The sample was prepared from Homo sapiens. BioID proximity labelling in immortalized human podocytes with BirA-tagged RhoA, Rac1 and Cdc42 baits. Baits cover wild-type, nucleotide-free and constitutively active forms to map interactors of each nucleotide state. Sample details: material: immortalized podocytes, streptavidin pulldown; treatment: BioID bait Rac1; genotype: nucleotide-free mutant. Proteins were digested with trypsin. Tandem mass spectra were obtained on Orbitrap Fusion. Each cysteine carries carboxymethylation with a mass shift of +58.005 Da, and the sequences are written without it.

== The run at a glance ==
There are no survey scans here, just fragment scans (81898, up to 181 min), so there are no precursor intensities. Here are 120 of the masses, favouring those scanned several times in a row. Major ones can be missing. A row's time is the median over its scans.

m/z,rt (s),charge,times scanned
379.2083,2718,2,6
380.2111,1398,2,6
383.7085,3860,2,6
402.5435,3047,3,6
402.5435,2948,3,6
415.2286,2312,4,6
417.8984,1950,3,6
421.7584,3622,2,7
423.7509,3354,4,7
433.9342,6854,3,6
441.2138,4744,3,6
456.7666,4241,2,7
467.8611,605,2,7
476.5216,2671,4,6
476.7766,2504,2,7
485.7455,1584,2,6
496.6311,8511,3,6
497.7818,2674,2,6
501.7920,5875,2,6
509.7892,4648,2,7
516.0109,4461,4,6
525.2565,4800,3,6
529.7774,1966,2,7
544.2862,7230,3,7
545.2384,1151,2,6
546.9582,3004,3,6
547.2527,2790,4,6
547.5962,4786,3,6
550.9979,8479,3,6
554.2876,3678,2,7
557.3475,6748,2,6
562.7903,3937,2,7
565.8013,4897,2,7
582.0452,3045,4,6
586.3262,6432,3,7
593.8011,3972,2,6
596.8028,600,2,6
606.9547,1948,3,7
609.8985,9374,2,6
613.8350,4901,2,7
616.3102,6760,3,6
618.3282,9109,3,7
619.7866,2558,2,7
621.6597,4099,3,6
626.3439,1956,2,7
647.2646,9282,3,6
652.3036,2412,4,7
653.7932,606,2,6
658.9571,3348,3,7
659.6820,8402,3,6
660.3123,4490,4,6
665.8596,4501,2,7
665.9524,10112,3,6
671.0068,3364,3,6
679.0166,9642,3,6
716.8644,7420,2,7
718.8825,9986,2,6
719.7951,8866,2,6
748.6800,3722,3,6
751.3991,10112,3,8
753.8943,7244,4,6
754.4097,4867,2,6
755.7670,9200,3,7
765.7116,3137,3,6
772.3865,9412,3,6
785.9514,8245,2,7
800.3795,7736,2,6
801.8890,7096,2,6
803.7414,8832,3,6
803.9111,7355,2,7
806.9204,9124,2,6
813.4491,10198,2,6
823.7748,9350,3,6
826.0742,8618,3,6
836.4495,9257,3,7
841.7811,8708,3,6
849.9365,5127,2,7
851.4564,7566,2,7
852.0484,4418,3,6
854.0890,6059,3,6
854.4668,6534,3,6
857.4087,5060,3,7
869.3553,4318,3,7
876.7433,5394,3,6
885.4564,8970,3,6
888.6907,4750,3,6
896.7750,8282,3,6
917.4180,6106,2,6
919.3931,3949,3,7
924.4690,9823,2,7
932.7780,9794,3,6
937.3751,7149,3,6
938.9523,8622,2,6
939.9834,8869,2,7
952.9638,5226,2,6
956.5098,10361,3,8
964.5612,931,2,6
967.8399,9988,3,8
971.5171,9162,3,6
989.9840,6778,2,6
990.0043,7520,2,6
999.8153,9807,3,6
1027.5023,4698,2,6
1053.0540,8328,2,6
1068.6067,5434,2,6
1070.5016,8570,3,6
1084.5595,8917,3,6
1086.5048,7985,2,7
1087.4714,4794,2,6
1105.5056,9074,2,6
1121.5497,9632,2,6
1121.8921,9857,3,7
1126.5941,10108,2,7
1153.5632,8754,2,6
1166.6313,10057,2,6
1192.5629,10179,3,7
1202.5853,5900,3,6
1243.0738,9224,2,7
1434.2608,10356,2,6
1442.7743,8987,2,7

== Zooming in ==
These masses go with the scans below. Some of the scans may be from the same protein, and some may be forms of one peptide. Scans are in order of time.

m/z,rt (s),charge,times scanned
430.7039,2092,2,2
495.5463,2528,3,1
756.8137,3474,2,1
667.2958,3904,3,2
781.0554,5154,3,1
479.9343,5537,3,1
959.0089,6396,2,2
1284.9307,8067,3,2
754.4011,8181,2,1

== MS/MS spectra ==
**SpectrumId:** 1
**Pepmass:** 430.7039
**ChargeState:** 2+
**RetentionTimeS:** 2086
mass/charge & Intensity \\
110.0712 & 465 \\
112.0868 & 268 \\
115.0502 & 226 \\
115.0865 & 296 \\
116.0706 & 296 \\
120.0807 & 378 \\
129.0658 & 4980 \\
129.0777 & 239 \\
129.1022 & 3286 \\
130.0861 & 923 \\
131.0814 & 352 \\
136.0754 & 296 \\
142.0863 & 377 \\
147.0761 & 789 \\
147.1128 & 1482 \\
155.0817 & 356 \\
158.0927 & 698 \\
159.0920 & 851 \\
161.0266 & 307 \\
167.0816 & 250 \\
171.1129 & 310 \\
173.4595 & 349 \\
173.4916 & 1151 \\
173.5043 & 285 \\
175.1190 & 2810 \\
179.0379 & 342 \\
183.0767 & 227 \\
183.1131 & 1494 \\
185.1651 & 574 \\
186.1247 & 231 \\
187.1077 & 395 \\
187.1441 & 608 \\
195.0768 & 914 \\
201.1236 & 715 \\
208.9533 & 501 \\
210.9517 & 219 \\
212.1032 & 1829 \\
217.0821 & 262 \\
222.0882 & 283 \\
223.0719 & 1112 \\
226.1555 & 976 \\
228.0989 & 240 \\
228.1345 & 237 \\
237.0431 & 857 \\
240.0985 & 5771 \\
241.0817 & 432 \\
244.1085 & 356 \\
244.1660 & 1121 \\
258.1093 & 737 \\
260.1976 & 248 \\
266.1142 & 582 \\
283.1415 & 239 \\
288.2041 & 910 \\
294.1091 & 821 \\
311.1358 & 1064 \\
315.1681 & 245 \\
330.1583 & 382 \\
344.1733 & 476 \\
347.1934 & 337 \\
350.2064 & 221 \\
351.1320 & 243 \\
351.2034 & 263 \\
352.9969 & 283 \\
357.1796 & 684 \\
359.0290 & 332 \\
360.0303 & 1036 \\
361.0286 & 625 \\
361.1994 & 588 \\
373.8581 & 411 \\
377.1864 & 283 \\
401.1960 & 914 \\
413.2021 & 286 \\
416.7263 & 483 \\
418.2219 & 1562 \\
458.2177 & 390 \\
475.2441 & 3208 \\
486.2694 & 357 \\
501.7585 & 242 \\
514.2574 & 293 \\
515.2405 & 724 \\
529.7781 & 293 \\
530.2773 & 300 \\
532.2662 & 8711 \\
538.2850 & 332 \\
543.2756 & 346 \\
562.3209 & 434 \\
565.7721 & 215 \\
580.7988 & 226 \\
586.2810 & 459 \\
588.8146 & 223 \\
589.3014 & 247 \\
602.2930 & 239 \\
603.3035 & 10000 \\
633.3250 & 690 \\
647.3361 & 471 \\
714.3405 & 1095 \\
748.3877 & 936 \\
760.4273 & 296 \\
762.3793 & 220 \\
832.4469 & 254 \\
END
Sequences that fit:
- EQAGGGWR (high)
Matched peaks:
m/z 603.3035: y(6)
m/z 532.2662: y(5)
m/z 240.0985: b(2)-H2O
m/z 129.0658: int AG
m/z 475.2441: y(4)
m/z 175.1190: y(1)
m/z 418.2219: y(3)
m/z 714.3405: y(7)-NH3
m/z 311.1358: b(3)-H2O
m/z 401.1960: y(3)-NH3
m/z 159.0920: W immonium
m/z 258.1093: b(2)
m/z 515.2405: y(5)-NH3
m/z 158.0927: y(1)-NH3
m/z 361.1994: y(2)
m/z 344.1733: y(2)-NH3
m/z 586.2810: y(6)-NH3
m/z 241.0817: b(2)-NH3
m/z 458.2177: y(4)-NH3
m/z 244.1085: int GW
m/z 112.0868: R-NH3 immonium
m/z 115.0502: int GG

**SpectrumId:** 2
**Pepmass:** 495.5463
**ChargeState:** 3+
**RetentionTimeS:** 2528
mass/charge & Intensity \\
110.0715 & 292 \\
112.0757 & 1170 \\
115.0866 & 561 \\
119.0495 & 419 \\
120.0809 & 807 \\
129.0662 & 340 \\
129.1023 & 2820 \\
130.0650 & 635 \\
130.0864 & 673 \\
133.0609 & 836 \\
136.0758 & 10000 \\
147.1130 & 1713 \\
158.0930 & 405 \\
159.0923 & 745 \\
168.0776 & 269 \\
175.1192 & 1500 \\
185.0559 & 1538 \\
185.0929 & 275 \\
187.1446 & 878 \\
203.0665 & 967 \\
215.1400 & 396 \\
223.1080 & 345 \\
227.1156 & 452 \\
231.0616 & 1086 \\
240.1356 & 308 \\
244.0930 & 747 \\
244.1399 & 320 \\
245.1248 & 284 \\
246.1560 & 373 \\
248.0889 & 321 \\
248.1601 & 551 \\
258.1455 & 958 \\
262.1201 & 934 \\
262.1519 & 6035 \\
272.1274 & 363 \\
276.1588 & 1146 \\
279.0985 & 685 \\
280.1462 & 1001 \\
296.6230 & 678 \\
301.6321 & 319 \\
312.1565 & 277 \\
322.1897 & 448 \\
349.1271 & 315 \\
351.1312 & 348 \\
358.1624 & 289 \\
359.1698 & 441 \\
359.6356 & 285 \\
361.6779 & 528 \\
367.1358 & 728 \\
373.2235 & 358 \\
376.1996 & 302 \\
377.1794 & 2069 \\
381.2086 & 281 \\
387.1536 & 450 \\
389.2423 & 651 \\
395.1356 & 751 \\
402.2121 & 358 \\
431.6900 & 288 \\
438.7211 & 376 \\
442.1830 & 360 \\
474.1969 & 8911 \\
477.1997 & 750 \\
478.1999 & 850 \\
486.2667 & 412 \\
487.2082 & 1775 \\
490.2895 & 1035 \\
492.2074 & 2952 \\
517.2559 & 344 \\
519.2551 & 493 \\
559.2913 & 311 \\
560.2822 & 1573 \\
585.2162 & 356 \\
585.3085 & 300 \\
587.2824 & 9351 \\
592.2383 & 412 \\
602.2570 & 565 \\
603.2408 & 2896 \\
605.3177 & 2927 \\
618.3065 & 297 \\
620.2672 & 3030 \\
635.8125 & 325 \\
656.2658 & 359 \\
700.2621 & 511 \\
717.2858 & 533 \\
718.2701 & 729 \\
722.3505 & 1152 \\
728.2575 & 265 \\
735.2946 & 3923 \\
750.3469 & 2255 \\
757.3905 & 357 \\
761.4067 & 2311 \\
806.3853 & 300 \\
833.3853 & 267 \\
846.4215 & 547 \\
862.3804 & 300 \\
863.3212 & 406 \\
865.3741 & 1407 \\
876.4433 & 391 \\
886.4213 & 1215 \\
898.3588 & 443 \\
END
Sequences that fit:
- SRDDLYDQDDSR (high)
Matched peaks:
m/z 136.0758: Y immonium
m/z 587.2824: b(5)
m/z 474.1969: b(4)
m/z 262.1519: y(2)
m/z 735.2946: y(6)
m/z 620.2672: y(5)
m/z 492.2074: y(4)
m/z 603.2408: y(5)-NH3
m/z 750.3469: b(6)
m/z 377.1794: y(3)
m/z 185.0559: int DS-H2O
m/z 175.1192: y(1)
m/z 865.3741: b(7)
m/z 722.3505: a(6)
m/z 231.0616: int DD
m/z 203.0665: int DS
m/z 244.0930: int DQ
m/z 718.2701: y(6)-NH3
m/z 279.0985: int YD
m/z 602.2570: y(5)-H2O
m/z 717.2858: y(6)-H2O
m/z 227.1156: b(2)-NH3
m/z 898.3588: y(7)
m/z 359.1698: b(3)
m/z 158.0930: y(1)-NH3
m/z 244.1399: b(2)
m/z 301.6321: y(5)-H2O++
m/z 359.6356: y(6)-NH3++
m/z 245.1248: y(2)-NH3

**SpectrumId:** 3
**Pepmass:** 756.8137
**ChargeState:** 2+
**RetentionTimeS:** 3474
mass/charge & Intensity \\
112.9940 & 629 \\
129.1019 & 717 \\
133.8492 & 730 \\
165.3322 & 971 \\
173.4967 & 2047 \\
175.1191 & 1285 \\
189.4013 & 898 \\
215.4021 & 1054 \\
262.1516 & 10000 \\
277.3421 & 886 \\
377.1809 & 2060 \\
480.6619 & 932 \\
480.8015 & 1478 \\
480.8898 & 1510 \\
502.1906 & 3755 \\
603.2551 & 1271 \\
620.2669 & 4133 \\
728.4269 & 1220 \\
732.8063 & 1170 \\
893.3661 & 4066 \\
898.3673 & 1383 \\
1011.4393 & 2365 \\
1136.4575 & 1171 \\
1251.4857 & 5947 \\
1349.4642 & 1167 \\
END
Compared with scan 2, this peptide measures about 28.00 Da heavier. Recurring here: that scan's y(1), y(2), y(3), y(5) and y(7). Moved by the same mass: that scan's b(4) to 502.1906, b(7) to 893.3661.
Sequences that fit:
- [+27.9949]-SRDDLYDQDDSR (medium)
- S[+27.9949]RDDLYDQDDSR (very low)
The doubt is over which residue is modified.
Matched peaks (first sequence):
m/z 262.1516: y(2)
m/z 1251.4857: b(10)
m/z 620.2669: y(5)
m/z 893.3661: b(7)
m/z 502.1906: b(4)
m/z 1011.4393: y(8)
m/z 377.1809: y(3)
m/z 898.3673: y(7)
m/z 175.1191: y(1)
m/z 1136.4575: b(9)

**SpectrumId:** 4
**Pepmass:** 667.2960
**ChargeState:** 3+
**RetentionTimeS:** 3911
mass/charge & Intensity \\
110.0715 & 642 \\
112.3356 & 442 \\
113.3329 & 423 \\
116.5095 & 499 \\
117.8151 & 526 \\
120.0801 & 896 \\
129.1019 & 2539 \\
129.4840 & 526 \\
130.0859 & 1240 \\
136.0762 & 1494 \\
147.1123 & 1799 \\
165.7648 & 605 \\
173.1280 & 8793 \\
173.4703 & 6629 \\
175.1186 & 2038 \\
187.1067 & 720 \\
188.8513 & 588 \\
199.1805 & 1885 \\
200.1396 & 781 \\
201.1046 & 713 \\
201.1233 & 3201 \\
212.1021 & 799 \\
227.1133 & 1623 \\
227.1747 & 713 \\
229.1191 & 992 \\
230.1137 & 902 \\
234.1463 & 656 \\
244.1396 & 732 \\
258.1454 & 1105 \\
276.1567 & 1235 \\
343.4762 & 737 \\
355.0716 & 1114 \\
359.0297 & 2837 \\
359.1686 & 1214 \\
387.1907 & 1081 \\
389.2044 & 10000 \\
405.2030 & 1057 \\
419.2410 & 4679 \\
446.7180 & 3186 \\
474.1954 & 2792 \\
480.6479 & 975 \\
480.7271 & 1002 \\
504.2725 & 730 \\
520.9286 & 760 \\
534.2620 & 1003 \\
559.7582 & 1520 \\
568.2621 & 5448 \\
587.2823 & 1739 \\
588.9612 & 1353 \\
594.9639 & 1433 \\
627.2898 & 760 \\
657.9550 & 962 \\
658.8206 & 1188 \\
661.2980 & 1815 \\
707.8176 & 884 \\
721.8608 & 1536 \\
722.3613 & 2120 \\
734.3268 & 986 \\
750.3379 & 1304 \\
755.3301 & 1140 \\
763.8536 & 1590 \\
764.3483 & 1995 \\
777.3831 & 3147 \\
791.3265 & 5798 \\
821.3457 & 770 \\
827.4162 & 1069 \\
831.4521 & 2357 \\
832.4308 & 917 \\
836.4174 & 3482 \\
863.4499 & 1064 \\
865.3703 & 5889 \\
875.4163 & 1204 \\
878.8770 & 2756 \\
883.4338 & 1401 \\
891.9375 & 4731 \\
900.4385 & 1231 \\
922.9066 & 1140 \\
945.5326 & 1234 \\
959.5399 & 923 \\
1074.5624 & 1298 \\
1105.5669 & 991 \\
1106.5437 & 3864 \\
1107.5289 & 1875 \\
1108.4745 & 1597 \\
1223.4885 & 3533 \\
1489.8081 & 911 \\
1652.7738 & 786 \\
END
Relative to scan 2, the neutral mass is about 515.25 Da heavier. Recurring here: scan 2's b(2), b(3), b(4), b(5), b(6), b(7) and y(1).
Sequences that fit:
- SRDDLYDQDDSRDFPR (high)
Matched peaks:
m/z 389.2044: y(6)++
m/z 865.3703: b(7)
m/z 791.3265: b(13)++
m/z 568.2621: y(9)++
m/z 419.2410: y(3)
m/z 1223.4885: b(10)
m/z 446.7180: y(7)++
m/z 474.1954: b(4)
m/z 878.8770: y(14)++
m/z 175.1186: y(1)
m/z 764.3483: y(12)++ M+1
m/z 661.2980: precursor-H2O+++
m/z 587.2823: b(5)
m/z 227.1133: b(2)-NH3
m/z 1108.4745: b(9)
m/z 763.8536: y(12)++
m/z 136.0762: Y immonium
m/z 750.3379: b(6)
m/z 359.1686: b(3)
m/z 875.4163: y(7)-NH3
m/z 755.3301: y(12)-NH3++
m/z 534.2620: y(4)
m/z 120.0801: F immonium
m/z 244.1396: b(2)

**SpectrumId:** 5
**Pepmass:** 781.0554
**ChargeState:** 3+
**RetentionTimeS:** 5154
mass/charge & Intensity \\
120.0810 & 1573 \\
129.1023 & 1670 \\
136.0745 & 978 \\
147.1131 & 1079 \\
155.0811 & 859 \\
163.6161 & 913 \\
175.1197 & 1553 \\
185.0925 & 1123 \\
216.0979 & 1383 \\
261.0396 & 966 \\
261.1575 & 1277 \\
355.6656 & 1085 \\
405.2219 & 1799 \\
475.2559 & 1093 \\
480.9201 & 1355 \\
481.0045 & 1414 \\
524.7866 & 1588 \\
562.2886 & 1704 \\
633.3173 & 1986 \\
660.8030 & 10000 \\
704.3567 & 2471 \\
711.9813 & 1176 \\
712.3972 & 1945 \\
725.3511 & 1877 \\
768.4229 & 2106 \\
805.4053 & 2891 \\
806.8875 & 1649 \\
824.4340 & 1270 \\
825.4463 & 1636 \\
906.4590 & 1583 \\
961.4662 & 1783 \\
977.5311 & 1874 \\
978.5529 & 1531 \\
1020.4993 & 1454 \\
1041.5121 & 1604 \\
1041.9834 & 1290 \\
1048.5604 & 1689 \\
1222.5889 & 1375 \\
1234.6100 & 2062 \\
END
Sequences that fit:
- LPISVDSPPAAADSNTTAASNVDK (high)
Matched peaks:
m/z 805.4053: y(8)
m/z 704.3567: y(7)
m/z 1234.6100: b(13)
m/z 633.3173: y(6)
m/z 712.3972: b(7)
m/z 977.5311: b(10)
m/z 562.2886: y(5)
m/z 1048.5604: b(11)
m/z 129.1023: y(1)-H2O
m/z 806.8875: y(17)-NH3++
m/z 906.4590: y(9)
m/z 1020.4993: y(10)
m/z 475.2559: y(4)
m/z 147.1131: y(1)

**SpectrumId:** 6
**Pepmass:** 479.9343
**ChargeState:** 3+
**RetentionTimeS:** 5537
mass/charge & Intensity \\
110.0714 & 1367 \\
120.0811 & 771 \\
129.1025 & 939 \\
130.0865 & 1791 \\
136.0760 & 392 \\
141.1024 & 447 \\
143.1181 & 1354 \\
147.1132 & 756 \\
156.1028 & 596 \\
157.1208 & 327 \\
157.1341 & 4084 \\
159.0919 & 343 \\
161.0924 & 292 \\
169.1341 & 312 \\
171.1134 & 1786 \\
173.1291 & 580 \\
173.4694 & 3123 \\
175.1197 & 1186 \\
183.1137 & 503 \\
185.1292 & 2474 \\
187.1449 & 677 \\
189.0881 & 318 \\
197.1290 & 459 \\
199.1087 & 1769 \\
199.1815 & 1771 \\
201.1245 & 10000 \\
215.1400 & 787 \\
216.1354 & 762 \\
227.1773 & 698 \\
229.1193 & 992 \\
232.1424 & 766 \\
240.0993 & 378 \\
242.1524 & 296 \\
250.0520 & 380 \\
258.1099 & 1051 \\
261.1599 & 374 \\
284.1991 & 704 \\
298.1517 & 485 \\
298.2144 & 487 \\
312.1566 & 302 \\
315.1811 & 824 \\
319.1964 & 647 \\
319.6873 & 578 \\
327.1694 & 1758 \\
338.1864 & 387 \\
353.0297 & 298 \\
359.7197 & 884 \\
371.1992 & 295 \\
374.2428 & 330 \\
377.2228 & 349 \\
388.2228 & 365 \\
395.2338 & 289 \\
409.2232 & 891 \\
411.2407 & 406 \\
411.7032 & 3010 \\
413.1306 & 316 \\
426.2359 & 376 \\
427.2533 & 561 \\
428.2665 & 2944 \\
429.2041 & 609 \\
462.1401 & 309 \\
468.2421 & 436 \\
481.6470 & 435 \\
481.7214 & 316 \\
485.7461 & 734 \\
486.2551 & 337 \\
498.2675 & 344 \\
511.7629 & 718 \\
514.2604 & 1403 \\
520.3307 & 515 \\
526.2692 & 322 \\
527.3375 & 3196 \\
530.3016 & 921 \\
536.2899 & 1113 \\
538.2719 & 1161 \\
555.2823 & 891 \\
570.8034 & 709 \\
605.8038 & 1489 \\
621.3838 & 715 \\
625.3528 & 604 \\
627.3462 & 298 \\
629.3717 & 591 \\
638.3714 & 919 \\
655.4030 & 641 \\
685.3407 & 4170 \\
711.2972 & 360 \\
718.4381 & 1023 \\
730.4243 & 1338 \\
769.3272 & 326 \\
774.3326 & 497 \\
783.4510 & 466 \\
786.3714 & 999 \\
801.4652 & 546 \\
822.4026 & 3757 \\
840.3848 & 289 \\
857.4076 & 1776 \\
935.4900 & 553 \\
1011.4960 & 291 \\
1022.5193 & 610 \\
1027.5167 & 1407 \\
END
Sequences that fit:
- ALLLGLACNHNLK (high)
Matched peaks:
m/z 157.1341: a(2)
m/z 185.1292: b(2)
m/z 130.0865: y(1)-NH3
m/z 857.4076: y(7)
m/z 1027.5167: y(9)
m/z 514.2604: y(9)++
m/z 110.0714: H immonium
m/z 786.3714: y(6)
m/z 129.1025: y(1)-H2O
m/z 147.1132: y(1)
m/z 485.7461: y(8)++
m/z 570.8034: y(10)++
m/z 284.1991: int LLG
m/z 429.2041: y(7)++
m/z 625.3528: y(5)
m/z 298.2144: b(3)
m/z 374.2428: y(3)
m/z 769.3272: y(6)-NH3
m/z 413.1306: int CNH
m/z 627.3462: y(11)++
m/z 242.1524: int GLA
m/z 840.3848: y(7)-NH3
Further peaks fit a co-eluting peptide: DITSSIHFEAYR (3+), giving y(1) 175.1197, b(2) 229.1193, y(2) 338.1864, y(3) 409.2232, y(4) 538.2719, y(5) 685.3407, y(6) 822.4026, y(7) 935.4900, y(8) 1022.5193

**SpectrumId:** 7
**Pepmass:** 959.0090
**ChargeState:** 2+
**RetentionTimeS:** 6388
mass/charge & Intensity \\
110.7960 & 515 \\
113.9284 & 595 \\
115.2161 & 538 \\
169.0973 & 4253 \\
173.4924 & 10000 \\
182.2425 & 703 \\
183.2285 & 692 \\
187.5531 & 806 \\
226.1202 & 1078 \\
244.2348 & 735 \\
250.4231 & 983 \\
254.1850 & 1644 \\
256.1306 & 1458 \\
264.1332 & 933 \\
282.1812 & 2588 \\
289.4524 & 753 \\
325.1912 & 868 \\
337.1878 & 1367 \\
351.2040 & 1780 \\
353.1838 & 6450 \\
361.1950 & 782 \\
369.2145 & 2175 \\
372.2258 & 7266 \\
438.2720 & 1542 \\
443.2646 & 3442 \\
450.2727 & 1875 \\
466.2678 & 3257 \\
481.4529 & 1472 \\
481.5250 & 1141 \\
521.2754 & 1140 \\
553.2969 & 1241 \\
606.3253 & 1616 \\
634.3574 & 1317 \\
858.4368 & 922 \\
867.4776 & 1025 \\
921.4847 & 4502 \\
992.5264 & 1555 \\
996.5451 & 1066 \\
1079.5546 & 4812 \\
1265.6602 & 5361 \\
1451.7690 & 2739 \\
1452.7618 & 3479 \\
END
Sequences that fit:
- PSPAISVSVSAPAFYAPQK (high)
Matched peaks:
m/z 372.2258: y(3)
m/z 353.1838: b(4)
m/z 1265.6602: y(12)
m/z 1079.5546: y(10)
m/z 921.4847: y(8)
m/z 169.0973: int PA
m/z 1452.7618: y(14) M+1
m/z 443.2646: y(4)
m/z 466.2678: b(5)
m/z 1451.7690: y(14)
m/z 282.1812: int PAI
m/z 369.2145: int SPAI
m/z 606.3253: y(5)
m/z 992.5264: y(9)
m/z 438.2720: a(5)
m/z 256.1306: int SPA
m/z 634.3574: b(7)-H2O
m/z 553.2969: b(6)
m/z 226.1202: int PQ
m/z 996.5451: b(11)
m/z 264.1332: b(3)-H2O
m/z 325.1912: a(4)

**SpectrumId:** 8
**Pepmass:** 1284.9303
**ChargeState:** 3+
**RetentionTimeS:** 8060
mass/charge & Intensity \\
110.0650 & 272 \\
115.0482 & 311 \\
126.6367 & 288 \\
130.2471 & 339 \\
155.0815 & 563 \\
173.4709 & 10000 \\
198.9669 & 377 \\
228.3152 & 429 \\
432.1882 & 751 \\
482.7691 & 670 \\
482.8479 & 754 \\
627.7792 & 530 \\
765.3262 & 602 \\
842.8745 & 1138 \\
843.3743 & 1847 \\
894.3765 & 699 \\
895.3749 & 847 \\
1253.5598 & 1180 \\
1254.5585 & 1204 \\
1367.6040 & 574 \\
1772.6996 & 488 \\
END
Sequences that fit:
- IADAFSPASVDNQLNAQLAAGNPGYNPYVECQDSVR (low)
Matched peaks:
m/z 843.3743: y(14)++ M+1
m/z 1254.5585: y(10) M+1
m/z 1253.5598: y(10)
m/z 842.8745: y(14)++
m/z 894.3765: y(7)
m/z 765.3262: y(6)
m/z 1367.6040: y(11)

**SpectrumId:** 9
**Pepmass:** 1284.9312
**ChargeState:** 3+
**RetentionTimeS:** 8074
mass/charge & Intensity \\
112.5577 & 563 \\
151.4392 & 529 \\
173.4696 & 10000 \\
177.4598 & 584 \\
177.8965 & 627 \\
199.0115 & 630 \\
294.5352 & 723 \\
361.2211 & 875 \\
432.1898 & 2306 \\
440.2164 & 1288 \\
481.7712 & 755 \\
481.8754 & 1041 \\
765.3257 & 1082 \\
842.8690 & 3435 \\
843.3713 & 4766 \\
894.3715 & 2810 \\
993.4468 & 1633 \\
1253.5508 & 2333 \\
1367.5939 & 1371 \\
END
Sequences that fit:
- IADAFSPASVDNQLNAQLAAGNPGYNPYVECQDSVR (low)
Matched peaks:
m/z 843.3713: y(14)++ M+1
m/z 842.8690: y(14)++
m/z 894.3715: y(7)
m/z 1253.5508: y(10)
m/z 432.1898: int NPGY
m/z 993.4468: y(8)
m/z 1367.5939: y(11)
m/z 765.3257: y(6)
m/z 361.2211: y(3)

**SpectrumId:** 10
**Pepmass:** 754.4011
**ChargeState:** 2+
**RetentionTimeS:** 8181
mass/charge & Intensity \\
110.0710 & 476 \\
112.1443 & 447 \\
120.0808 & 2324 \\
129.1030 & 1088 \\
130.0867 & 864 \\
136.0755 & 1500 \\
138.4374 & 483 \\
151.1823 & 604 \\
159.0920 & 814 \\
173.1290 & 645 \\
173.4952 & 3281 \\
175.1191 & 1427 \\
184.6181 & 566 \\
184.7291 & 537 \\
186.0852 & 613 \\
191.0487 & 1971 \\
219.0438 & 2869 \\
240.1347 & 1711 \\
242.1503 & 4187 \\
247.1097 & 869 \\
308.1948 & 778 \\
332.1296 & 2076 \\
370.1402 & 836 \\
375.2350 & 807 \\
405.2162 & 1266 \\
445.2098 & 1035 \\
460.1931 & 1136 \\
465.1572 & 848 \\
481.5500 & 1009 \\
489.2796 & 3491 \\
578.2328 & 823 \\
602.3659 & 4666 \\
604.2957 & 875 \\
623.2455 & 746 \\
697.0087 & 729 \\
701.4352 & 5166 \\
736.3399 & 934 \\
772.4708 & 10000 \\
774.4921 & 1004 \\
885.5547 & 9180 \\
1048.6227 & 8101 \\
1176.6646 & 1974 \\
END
Sequences that fit:
- GCLQYLAVLNLSR (high)
Matched peaks:
m/z 772.4708: y(7)
m/z 885.5547: y(8)
m/z 1048.6227: y(9)
m/z 701.4352: y(6)
m/z 602.3659: y(5)
m/z 242.1503: int LQ
m/z 489.2796: y(4)
m/z 219.0438: b(2)
m/z 332.1296: b(3)
m/z 1176.6646: y(10)
m/z 191.0487: a(2)
m/z 136.0755: Y immonium
m/z 175.1191: y(1)
m/z 405.2162: int LQY
m/z 460.1931: b(4)
m/z 736.3399: b(6)
m/z 375.2350: y(3)
m/z 623.2455: b(5)

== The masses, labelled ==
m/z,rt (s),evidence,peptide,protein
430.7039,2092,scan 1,EQAGGGWR,LSR
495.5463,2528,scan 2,SRDDLYDQDDSR,LSR
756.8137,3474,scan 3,[+27.9949]-SRDDLYDQDDSR (site uncertain),LSR
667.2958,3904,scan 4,SRDDLYDQDDSRDFPR,LSR
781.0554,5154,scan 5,LPISVDSPPAAADSNTTAASNVDK,CCDC88A
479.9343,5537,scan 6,ALLLGLACNHNLK,CARMIL1
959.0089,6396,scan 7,PSPAISVSVSAPAFYAPQK,ZYX
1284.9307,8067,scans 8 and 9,IADAFSPASVDNQLNAQLAAGNPGYNPYVECQDSVR (uncertain),"LSR, if the peptide is right"
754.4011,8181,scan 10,GCLQYLAVLNLSR,CARMIL1

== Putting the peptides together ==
- Scans 1, 2, 3 and 4: 3 peptides of Lipolysis-stimulated lipoprotein receptor (LSR, Q86X29). These scans cover residues 478-485 and 530-545 of its 649 residues. Scans 8 and 9 may belong here too.
- Scans 6 and 10: 2 peptides of F-actin-uncapping protein LRRC16A (CARMIL1, Q5VZK9). These scans cover residues 389-401 and 443-455 of its 1371 residues.